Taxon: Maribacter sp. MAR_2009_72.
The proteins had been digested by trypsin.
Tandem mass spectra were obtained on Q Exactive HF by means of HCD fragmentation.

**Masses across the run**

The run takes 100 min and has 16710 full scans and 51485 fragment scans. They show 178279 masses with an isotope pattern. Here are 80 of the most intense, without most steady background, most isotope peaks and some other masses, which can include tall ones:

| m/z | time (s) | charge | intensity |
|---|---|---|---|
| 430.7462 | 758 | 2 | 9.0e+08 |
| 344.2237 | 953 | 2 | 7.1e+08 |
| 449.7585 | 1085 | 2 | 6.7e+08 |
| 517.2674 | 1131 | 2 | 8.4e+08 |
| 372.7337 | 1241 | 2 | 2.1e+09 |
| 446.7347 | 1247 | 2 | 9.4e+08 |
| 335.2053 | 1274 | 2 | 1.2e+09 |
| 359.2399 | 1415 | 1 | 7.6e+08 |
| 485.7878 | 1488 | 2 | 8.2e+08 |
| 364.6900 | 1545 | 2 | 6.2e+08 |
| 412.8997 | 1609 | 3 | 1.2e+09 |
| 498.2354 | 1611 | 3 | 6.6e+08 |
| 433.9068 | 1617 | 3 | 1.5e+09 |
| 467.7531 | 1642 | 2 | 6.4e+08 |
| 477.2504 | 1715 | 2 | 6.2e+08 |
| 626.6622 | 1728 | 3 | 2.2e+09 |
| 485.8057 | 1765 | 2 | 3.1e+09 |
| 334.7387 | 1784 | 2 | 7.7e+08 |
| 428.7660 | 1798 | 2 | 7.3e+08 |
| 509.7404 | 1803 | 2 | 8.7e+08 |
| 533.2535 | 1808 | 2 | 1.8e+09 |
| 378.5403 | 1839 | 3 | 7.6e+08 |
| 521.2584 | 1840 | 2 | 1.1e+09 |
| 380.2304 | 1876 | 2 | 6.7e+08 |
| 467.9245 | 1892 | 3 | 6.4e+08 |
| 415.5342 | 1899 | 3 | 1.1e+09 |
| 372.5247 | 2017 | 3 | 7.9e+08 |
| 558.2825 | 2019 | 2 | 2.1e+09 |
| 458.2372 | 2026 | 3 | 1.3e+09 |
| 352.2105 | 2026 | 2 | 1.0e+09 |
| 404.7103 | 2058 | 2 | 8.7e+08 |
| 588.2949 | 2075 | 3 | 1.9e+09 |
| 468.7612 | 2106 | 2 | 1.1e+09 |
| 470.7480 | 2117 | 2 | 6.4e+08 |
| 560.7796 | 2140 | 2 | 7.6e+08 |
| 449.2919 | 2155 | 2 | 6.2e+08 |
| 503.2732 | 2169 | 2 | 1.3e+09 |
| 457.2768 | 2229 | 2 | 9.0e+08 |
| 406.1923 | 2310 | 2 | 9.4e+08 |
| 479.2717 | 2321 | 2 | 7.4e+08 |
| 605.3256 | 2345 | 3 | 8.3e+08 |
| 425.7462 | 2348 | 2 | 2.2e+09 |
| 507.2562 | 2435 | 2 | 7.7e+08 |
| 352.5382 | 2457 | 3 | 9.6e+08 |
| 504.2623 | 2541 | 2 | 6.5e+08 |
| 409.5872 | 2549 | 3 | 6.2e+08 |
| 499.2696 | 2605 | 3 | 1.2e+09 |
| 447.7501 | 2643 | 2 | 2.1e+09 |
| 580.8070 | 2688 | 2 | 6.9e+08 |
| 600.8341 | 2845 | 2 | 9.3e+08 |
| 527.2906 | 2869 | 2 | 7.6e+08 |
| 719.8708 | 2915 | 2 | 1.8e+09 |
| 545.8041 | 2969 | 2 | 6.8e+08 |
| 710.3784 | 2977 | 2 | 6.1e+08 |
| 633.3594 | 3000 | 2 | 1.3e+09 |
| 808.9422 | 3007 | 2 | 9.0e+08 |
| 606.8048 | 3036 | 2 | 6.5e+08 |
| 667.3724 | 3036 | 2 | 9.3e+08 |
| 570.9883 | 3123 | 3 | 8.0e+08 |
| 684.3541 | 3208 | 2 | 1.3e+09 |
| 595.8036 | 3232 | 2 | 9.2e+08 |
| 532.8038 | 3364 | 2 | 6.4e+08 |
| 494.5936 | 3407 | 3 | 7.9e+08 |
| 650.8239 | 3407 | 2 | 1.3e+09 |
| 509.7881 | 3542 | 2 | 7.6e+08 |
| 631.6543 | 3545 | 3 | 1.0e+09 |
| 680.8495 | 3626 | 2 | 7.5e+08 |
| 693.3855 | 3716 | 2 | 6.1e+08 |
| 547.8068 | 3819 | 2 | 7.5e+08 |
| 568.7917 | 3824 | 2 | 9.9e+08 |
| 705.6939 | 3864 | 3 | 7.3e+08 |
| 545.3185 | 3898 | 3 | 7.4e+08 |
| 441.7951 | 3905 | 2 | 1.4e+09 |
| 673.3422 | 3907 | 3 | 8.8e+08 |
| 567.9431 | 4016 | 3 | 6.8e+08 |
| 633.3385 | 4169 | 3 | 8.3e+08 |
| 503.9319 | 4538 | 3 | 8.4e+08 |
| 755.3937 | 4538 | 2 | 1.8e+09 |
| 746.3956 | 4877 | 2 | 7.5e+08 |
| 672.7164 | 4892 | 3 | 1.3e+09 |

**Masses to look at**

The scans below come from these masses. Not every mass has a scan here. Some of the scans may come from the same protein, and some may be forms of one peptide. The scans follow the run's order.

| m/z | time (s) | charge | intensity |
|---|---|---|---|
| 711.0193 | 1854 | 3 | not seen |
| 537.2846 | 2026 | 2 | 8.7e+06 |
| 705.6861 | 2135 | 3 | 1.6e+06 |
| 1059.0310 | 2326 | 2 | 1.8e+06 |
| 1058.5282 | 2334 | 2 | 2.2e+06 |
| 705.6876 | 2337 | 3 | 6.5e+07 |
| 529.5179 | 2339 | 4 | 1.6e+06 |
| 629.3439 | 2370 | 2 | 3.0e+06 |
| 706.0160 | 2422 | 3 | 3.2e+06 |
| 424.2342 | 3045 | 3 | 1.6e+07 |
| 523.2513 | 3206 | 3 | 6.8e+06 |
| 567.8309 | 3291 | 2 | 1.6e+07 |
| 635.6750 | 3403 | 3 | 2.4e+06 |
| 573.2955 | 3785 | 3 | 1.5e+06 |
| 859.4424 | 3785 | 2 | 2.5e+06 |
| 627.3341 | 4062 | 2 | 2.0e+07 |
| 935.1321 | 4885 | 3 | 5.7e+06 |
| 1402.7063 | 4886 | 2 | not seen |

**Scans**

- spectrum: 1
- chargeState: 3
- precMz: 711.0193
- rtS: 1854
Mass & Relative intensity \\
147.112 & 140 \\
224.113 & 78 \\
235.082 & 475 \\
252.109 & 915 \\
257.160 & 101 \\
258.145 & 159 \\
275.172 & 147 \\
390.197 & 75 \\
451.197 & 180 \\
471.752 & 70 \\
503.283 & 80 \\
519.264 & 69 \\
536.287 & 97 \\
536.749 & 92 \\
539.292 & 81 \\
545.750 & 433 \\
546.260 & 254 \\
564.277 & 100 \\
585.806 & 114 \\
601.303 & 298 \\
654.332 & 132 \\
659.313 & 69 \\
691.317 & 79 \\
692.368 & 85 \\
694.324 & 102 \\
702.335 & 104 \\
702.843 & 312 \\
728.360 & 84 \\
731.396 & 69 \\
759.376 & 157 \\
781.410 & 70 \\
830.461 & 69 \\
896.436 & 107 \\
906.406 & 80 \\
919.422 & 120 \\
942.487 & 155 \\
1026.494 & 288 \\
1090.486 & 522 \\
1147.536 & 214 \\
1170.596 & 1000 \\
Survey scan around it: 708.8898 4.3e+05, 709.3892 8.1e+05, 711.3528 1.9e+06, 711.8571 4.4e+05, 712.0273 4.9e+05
Plausible peptides:
1. ITKEDAVNAVPSM[+15.9949]GTPTGGNR (90%)
Identified fragments:
471.752  b9^2
536.749  y11-H2O^2
545.750  y11^2
601.303  y6
728.360  y15-H2O^2
759.376  y8
906.406  y9
942.487  b9
1026.494  y11-CH4SO
1090.486  y11

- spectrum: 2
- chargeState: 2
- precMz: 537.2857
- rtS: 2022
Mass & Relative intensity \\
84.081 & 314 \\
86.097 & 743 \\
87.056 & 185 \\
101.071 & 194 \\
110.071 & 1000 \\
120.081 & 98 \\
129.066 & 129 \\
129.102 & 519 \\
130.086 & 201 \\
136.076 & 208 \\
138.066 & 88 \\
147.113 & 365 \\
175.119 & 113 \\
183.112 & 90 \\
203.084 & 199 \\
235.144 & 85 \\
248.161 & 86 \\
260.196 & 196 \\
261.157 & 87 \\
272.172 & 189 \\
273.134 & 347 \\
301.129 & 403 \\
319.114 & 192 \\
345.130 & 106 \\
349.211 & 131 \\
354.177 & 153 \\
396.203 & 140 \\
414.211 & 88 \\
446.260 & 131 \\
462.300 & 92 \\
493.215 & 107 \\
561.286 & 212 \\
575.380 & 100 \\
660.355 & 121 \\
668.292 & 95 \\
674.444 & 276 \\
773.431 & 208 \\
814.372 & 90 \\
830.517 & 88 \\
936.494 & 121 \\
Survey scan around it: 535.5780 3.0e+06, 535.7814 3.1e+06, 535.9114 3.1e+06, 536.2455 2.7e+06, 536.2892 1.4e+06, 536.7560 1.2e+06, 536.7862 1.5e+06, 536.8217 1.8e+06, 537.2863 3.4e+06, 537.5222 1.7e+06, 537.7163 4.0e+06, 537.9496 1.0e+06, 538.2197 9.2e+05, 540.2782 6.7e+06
Plausible peptides:
1. HYLVN[+0.9840]GELK (99%)
Identified fragments:
84.081  immonium K-NH3
86.097  immonium L/I
110.071  immonium H
129.102  y1-H2O
130.086  y1-NH3
136.076  immonium Y
147.113  y1
260.196  y2
273.134  a2
301.129  b2
396.203  b3-H2O
414.211  b3
446.260  y4
561.286  y5
660.355  y6
773.431  y7
814.372  b7
936.494  y8

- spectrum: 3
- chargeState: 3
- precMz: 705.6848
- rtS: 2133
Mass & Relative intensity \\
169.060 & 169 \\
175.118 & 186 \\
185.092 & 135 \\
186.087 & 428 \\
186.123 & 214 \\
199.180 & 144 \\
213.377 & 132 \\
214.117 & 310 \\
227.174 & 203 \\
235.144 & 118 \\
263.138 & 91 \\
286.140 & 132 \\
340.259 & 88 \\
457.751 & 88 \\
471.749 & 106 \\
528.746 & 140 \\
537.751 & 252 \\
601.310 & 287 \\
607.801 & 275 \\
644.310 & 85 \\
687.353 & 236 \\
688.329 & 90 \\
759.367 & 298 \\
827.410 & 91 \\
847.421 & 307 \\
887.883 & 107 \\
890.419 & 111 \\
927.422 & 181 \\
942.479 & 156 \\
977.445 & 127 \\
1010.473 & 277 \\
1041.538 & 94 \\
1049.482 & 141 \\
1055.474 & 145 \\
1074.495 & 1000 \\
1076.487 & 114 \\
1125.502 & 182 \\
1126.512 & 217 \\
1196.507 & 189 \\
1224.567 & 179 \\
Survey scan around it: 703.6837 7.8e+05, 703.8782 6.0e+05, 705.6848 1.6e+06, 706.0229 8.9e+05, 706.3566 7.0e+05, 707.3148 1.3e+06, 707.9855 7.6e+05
Relative to scan 1, the neutral mass is about 16.00 Da lighter. Shared peaks include that scan's b9, b9^2, y6 and y8. Shifted by that mass, divided by the ion's charge: scan 1's y9 to 890.419, y11 to 1074.495, y11^2 to 537.751.
Plausible peptides:
1. ITKEDAVNAVPSMGTPTGGNR (90%)
Identified fragments:
175.118  y1
286.140  internal DAV
471.749  b9^2
528.746  y11-H2O^2
537.751  y11^2
601.310  y6
759.367  y8
890.419  y9
942.479  b9
977.445  y10
1041.538  b10
1074.495  y11

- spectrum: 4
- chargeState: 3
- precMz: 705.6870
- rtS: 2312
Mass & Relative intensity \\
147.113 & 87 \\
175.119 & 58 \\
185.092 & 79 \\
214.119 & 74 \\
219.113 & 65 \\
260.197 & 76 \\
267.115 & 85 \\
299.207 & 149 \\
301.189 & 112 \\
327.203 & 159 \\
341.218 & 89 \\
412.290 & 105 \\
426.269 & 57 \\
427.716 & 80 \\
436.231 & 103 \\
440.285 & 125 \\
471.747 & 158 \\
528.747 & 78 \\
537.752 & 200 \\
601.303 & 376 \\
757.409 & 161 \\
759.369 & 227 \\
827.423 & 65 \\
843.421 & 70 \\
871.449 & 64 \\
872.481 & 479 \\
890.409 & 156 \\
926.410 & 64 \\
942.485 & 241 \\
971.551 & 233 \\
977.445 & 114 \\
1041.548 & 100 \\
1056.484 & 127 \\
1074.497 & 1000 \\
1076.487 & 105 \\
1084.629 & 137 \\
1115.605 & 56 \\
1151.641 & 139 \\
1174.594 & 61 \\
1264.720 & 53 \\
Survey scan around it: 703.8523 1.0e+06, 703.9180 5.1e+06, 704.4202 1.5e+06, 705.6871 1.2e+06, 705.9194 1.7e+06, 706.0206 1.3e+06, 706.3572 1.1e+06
Same precursor as scan 3, but 3 min later. The peaks in common include that scan's b10, y1, y6, y8, y9, y10, y11 and y11^2.
Plausible peptides:
1. ITKEDAVNAVPSMGTPTGGNR (90%)
Identified fragments:
175.119  y1
185.092  internal PS
427.716  b8-NH3^2
436.231  b8^2
471.747  b9^2
528.747  y11-H2O^2
537.752  y11^2
601.303  y6
757.409  b7
759.369  y8
871.449  b8
890.409  y9
942.485  b9
977.445  y10
1041.548  b10
1056.484  y11-H2O
1074.497  y11
Likely also present: VGGLIVPTREEIK, charge 2, m/z 705.92; its peaks: y1 147.113, b3 214.119, y2 260.197, b4 327.203, b5 440.285, y7 872.481, y8 971.551, y9 1084.629, b11 1151.641, b12 1264.720

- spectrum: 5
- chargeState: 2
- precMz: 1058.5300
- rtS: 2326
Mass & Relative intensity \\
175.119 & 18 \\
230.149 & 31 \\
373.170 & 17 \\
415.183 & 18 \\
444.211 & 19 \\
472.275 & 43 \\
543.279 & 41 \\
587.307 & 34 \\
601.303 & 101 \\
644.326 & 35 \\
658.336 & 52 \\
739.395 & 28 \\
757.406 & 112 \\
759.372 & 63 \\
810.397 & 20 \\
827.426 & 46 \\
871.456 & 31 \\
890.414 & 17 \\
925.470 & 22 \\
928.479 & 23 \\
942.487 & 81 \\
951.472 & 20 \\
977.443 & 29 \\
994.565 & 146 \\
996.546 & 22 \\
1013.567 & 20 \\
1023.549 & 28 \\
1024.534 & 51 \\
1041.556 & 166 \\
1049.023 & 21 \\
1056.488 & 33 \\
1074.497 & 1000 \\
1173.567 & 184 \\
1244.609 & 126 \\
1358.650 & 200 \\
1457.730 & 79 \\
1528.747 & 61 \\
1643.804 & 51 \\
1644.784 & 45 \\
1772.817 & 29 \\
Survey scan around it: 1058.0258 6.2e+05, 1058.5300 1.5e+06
Plausible peptides:
1. ITKEDAVNAVPSMGTPTGGNR selected as M+1 (99%)
Identified fragments:
175.119  y1
230.149  internal TK
373.170  internal KED
415.183  internal EDAV
444.211  internal KEDA
472.275  b4
587.307  b5
601.303  y6
658.336  b6
739.395  b7-H2O
757.406  b7
759.372  y8
871.456  b8
890.414  y9
925.470  b9-NH3
942.487  b9
977.443  y10
1013.567  a10
1023.549  b10-H2O
1024.534  b10-NH3
1041.556  b10
1049.023  prec-H2O^2
1056.488  y11-H2O
1074.497  y11
1173.567  y12
1244.609  y13
1358.650  y14
1528.747  y16
1772.817  y18

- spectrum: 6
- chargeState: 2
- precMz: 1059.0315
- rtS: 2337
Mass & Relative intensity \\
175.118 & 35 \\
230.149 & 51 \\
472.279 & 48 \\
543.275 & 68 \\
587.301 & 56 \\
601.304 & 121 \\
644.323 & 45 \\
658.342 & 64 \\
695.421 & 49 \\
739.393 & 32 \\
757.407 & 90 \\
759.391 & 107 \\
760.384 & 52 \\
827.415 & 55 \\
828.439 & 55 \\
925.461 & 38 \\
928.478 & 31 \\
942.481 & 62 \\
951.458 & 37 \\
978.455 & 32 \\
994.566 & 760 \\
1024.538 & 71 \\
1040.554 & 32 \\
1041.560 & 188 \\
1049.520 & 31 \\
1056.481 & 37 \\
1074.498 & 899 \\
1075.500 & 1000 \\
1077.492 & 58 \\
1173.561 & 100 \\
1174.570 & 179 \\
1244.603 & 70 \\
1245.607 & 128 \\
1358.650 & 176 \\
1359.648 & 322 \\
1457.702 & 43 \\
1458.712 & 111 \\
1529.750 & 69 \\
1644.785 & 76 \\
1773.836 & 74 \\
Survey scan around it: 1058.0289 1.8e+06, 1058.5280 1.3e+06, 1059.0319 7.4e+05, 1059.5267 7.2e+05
Plausible peptides:
1. ITKEDAVNAVPSMGTPTGGNR selected as M+2 (90%)
Identified fragments:
175.118  y1
472.279  b4
587.301  b5
601.304  y6
658.342  b6
739.393  b7-H2O
757.407  b7
925.461  b9-NH3
942.481  b9
1024.538  b10-NH3
1041.560  b10
1049.520  prec-NH3^2
1056.481  y11-H2O
1074.498  y11
1075.500  y11 isotope
1173.561  y12
1174.570  y12 isotope
1244.603  y13
1245.607  y13 isotope
1358.650  y14
1359.648  y14 isotope
1457.702  y15
1458.712  y15 isotope

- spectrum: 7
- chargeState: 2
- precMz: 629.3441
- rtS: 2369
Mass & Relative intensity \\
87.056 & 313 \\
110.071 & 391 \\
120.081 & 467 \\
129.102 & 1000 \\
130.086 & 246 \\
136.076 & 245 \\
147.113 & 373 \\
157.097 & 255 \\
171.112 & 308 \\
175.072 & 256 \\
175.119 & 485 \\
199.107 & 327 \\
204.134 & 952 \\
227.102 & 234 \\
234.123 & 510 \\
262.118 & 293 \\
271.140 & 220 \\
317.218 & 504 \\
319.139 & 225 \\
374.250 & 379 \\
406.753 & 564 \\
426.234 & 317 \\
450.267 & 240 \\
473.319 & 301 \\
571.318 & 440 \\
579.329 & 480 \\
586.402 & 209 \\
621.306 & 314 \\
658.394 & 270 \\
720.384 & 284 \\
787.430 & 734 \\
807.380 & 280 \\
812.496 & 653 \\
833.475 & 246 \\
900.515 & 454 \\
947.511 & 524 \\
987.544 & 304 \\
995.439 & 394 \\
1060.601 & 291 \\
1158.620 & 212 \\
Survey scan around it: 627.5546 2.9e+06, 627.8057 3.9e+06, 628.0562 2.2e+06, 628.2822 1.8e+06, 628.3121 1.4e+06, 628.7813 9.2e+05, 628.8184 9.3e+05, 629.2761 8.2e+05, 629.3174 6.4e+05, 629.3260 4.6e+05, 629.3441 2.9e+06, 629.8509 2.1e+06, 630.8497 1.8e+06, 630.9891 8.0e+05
Plausible peptides:
1. VGNSLENNIIGK (99%)
Identified fragments:
87.056  immonium N
129.102  a2
130.086  y1-NH3
147.113  y1
157.097  b2
204.134  y2
271.140  b3
317.218  y3
658.394  y6
787.430  y7
900.515  y8
987.544  y9
1158.620  y11

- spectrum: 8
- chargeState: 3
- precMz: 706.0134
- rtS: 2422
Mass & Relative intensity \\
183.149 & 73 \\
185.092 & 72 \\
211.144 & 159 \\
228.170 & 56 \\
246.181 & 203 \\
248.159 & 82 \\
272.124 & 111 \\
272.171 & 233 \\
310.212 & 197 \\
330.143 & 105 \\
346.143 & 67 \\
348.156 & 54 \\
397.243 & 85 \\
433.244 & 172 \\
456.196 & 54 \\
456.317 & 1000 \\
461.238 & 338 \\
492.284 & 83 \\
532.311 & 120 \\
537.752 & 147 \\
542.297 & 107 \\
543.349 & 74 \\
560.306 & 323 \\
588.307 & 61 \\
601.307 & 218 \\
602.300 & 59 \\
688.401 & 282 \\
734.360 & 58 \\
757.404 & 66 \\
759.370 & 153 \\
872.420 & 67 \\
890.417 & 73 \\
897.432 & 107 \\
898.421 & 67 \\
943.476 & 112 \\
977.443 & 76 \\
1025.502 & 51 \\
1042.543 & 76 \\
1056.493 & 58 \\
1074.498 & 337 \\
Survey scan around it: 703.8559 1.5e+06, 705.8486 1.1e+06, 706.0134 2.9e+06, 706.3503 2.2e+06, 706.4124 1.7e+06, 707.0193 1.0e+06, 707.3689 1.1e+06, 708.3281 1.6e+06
Against scan 4, this peptide measures about 0.98 Da heavier. Recurring here: scan 4's b7, y6, y8, y9, y10, y11 and y11^2. Moved by the same mass: that scan's b8 to 872.420, b9 to 943.476, b10 to 1042.543.
Plausible peptides:
1. ITKEDAVN[+0.9840]AVPSMGTPTGGNR (90%)
Identified fragments:
537.752  y11^2
601.307  y6
757.404  b7
759.370  y8
872.420  b8
890.417  y9
943.476  b9
977.443  y10
1025.502  b10-NH3
1042.543  b10
1056.493  y11-H2O
1074.498  y11

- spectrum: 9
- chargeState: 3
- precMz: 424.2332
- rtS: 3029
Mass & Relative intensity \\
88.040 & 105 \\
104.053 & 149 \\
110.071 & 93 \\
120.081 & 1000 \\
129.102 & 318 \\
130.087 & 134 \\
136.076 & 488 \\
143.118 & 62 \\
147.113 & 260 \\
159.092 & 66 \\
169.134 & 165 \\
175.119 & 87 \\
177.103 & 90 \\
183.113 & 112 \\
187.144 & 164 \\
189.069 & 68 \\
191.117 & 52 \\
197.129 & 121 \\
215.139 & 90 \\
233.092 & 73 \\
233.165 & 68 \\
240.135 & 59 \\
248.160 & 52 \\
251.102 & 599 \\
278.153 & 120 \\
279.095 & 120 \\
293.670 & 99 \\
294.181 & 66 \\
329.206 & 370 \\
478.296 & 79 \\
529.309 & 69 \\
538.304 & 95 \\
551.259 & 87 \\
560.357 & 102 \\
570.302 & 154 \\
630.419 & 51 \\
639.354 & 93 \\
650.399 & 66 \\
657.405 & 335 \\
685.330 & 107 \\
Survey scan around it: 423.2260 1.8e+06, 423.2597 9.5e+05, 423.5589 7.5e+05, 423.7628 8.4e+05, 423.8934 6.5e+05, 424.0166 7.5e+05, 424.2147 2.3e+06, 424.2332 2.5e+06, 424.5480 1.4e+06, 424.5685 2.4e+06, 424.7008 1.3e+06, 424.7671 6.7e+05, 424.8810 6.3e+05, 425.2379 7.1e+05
Plausible peptides:
1. QKEVFTIFMK (90%)
Identified fragments:
104.053  immonium M
120.081  b2-H2O^2
129.102  y1-H2O
130.087  y1-NH3
147.113  y1
240.135  b2-NH3
278.153  y2
538.304  y4
639.354  y5

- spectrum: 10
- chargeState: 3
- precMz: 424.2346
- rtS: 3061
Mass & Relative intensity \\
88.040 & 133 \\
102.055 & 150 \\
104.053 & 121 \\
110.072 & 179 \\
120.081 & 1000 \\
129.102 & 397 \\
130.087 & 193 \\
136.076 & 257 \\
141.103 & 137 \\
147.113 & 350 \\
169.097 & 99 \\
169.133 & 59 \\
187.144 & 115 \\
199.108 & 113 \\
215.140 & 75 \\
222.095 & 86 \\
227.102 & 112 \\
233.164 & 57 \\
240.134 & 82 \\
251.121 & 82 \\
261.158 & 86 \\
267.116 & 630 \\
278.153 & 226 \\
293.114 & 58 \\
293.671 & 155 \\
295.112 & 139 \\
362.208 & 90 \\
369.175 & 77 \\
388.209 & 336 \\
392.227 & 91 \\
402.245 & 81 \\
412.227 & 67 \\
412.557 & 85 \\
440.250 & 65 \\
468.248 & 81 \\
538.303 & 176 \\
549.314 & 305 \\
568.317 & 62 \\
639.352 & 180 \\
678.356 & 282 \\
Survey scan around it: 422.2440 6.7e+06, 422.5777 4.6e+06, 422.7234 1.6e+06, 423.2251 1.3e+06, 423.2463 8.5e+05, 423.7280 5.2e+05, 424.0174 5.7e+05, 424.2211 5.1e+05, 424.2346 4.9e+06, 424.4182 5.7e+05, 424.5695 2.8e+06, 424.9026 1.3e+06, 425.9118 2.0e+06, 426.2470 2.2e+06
Same precursor as scan 9. Recurring here: that scan's y1, y2, y4 and y5.
Plausible peptides:
1. QKEVFTIFMK (90%)
Identified fragments:
102.055  immonium E
104.053  immonium M
120.081  b2-H2O^2
129.102  y1-H2O
130.087  y1-NH3
147.113  y1
240.134  b2-NH3
278.153  y2
362.208  internal FTI
369.175  b3-NH3
468.248  b4-NH3
538.303  y4
639.352  y5

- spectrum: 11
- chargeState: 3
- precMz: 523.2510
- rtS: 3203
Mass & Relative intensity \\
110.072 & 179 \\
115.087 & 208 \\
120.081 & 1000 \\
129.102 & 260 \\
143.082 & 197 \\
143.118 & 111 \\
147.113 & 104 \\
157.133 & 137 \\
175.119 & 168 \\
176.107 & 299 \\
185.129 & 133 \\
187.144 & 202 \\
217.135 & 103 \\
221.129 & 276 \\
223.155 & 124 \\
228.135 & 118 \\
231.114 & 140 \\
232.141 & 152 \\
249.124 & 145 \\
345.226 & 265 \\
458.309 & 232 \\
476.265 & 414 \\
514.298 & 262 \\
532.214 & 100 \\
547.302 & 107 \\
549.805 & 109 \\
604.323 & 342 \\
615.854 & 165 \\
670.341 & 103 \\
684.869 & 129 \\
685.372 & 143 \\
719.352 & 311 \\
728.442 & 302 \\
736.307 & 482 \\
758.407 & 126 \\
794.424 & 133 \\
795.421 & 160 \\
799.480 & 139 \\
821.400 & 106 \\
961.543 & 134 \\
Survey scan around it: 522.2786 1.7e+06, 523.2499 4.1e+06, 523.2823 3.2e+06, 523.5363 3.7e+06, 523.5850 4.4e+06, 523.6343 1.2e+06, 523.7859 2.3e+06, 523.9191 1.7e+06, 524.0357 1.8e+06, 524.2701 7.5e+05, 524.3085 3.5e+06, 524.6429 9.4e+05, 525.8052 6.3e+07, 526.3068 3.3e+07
Plausible peptides:
1. MRDEFGLDGAMIGR (99%)
Identified fragments:
120.081  immonium F
175.119  y1
232.141  y2
345.226  y3
476.265  y4
532.214  b4
547.302  y5
604.323  y6
719.352  y7
736.307  b6

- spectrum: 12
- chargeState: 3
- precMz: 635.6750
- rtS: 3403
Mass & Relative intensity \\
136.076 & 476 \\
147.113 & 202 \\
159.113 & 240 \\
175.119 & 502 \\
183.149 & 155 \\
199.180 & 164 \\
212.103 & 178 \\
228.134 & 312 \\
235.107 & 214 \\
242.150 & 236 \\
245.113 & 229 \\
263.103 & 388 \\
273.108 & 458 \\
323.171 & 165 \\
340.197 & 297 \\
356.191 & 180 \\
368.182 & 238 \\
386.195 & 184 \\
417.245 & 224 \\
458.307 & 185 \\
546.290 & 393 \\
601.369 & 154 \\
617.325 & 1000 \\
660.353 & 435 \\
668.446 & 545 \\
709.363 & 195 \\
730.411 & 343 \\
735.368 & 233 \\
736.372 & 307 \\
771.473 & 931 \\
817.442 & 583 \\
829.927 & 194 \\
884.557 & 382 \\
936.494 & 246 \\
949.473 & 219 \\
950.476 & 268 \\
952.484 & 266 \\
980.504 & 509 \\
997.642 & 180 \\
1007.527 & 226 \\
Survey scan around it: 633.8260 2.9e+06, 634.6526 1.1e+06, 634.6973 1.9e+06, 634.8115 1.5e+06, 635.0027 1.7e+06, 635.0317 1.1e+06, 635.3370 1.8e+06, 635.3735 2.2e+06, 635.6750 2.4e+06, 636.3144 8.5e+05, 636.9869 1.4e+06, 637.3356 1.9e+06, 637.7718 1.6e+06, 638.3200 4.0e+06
Plausible peptides:
1. GGIQLDPNKYSIAELER selected as M+2 (99%)
Identified fragments:
136.076  immonium Y
175.119  y1
212.103  internal PN
228.134  b3
242.150  internal IQ
340.197  internal PNK
356.191  b4
417.245  y3
546.290  y4
617.325  y5
660.353  y11^2
730.411  y6
735.368  b14-NH3^2
817.442  y7
829.927  y14-NH3^2
980.504  y8

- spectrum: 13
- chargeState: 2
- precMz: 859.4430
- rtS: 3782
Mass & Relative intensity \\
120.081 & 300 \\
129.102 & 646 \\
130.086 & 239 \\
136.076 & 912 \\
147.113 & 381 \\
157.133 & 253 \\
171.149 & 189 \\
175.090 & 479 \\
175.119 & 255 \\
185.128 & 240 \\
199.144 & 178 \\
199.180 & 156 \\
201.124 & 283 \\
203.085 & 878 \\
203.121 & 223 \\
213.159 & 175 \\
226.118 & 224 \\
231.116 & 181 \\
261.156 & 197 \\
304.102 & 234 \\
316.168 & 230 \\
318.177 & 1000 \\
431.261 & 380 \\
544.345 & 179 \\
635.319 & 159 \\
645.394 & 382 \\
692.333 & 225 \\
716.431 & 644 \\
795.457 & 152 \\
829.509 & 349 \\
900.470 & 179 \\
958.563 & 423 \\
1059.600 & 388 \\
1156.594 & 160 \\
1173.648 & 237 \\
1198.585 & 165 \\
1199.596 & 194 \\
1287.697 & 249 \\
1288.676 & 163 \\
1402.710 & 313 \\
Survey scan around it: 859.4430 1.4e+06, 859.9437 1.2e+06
Plausible peptides:
1. MALDNNTEIATLIGNK (99%)
Identified fragments:
129.102  y1-H2O
130.086  y1-NH3
147.113  y1
157.133  internal AL-CO
175.090  a2
185.128  internal AL
203.085  b2
261.156  y2
316.168  b3
318.177  y3
431.261  y4
544.345  y5
645.394  y6
716.431  y7
829.509  y8
958.563  y9
1059.600  y10
1173.648  y11
1287.697  y12
1402.710  y13

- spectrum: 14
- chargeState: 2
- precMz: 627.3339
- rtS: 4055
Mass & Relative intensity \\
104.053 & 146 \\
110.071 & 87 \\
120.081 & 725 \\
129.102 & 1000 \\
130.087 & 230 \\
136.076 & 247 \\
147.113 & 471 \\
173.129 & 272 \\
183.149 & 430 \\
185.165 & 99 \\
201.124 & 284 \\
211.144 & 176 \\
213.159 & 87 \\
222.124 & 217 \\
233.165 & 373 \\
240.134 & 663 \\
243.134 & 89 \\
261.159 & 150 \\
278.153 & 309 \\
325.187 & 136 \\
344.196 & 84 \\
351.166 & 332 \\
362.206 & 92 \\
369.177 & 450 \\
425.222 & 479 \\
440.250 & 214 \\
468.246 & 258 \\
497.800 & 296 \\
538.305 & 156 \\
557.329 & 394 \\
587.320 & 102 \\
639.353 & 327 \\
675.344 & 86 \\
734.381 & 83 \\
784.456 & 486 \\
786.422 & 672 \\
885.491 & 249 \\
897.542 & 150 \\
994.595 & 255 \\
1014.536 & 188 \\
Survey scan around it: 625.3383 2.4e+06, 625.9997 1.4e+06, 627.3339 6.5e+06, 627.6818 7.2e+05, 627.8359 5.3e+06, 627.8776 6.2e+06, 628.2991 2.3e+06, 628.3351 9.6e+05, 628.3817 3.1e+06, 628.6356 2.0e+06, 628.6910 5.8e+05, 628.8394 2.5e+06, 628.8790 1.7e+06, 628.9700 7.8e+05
Compared with scan 9, the neutral mass is about 17.02 Da lighter. Shared peaks include that scan's y1, y2, y4 and y5.
Plausible peptides:
1. [-17.0265]-QKEVFTIFMK (99%)
Identified fragments:
104.053  immonium M
120.081  immonium F
129.102  y1-H2O
130.087  y1-NH3
147.113  y1
222.124  b2-H2O
233.165  internal IF-CO
240.134  b2
261.159  internal IF
278.153  y2
344.196  internal FTI-H2O
351.166  b3-H2O
362.206  internal FTI
369.177  b3
425.222  y3
440.250  a4
468.246  b4
538.305  y4
639.353  y5
786.422  y6
885.491  y7
1014.536  y8

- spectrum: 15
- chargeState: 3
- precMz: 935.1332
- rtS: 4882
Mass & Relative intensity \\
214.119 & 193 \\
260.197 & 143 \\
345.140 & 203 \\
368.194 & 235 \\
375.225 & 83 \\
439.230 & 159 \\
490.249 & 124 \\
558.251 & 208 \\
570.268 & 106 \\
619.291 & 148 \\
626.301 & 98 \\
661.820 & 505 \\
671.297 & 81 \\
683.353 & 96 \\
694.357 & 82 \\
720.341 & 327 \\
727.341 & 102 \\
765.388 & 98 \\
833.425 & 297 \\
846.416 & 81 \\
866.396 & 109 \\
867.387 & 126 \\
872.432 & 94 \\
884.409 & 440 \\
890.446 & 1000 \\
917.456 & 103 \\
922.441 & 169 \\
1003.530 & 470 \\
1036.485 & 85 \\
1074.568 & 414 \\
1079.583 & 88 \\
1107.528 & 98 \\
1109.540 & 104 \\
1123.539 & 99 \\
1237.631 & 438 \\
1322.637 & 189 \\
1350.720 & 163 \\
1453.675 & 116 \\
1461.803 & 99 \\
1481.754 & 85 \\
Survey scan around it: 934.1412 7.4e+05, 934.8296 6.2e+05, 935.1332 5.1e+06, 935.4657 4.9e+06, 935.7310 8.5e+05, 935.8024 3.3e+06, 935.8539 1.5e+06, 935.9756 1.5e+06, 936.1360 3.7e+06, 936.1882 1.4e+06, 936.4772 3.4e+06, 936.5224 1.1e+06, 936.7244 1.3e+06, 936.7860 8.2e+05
Plausible peptides:
1. NVTQDPTQPAAQAMLYAIGLTEDDLK (99%)
Identified fragments:
214.119  b2
260.197  y2
345.140  internal TQD
368.194  internal QPAA
375.225  y3
439.230  internal PAAQA
490.249  y4
558.251  b5
570.268  internal PAAQAM
619.291  y5
720.341  y6
833.425  y7
866.396  b8-H2O
867.387  b8-NH3
872.432  y8-H2O
884.409  b8
890.446  y8
1003.530  y9
1074.568  y10
1123.539  b11
1237.631  y11
1322.637  b13
1350.720  y12
1453.675  b14
1481.754  y13

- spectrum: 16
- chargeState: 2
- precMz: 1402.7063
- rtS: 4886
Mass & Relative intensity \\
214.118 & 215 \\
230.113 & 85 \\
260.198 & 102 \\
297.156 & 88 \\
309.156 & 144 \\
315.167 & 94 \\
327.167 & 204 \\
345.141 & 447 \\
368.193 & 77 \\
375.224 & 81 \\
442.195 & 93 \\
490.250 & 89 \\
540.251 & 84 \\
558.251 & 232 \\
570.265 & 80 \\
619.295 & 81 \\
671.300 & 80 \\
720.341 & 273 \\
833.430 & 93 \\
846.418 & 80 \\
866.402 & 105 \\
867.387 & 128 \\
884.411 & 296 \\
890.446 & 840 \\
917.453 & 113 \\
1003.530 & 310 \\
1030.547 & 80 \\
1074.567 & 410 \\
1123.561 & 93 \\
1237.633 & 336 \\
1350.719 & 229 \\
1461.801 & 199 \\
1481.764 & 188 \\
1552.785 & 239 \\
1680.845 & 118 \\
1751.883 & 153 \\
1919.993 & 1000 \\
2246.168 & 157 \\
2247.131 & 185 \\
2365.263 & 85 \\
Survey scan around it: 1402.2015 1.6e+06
Plausible peptides:
1. NVTQDPTQPAAQAMLYAIGLTEDDLK selected as M+1 (99%)
Identified fragments:
214.118  b2
230.113  internal TQ
260.198  y2
297.156  b3-H2O
309.156  internal PTQ-H2O
315.167  b3
327.167  internal PTQ
345.141  internal TQD
368.193  internal QPAA
375.224  y3
442.195  internal TQDP
490.250  y4
558.251  b5
619.295  y5
720.341  y6
833.430  y7
866.402  b8-H2O
867.387  b8-NH3
884.411  b8
890.446  y8
1003.530  y9
1074.567  y10
1123.561  y21^2
1237.633  y11
1350.719  y12
1481.764  y13
1552.785  y14
1680.845  y15
1751.883  y16
1919.993  y18
2246.168  y21

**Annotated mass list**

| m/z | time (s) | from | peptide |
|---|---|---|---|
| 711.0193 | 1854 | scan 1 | ITKEDAVNAVPSM[+15.9949]GTPTGGNR |
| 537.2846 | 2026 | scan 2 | HYLVN[+0.9840]GELK |
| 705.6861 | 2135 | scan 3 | ITKEDAVNAVPSMGTPTGGNR |
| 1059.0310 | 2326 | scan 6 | ITKEDAVNAVPSMGTPTGGNR selected as M+2 |
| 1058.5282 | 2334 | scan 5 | ITKEDAVNAVPSMGTPTGGNR selected as M+1 |
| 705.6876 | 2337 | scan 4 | ITKEDAVNAVPSMGTPTGGNR |
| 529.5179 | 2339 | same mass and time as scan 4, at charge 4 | ITKEDAVNAVPSMGTPTGGNR |
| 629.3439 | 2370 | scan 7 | VGNSLENNIIGK |
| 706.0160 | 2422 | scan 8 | ITKEDAVN[+0.9840]AVPSMGTPTGGNR |
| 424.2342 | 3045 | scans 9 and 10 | QKEVFTIFMK |
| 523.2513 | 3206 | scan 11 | MRDEFGLDGAMIGR |
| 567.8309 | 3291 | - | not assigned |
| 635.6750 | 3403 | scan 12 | GGIQLDPNKYSIAELER selected as M+2 |
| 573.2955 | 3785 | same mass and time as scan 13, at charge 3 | MALDNNTEIATLIGNK |
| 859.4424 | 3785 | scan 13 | MALDNNTEIATLIGNK |
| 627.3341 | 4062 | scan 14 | [-17.0265]-QKEVFTIFMK |
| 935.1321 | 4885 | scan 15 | NVTQDPTQPAAQAMLYAIGLTEDDLK |
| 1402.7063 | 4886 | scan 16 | NVTQDPTQPAAQAMLYAIGLTEDDLK selected as M+1 |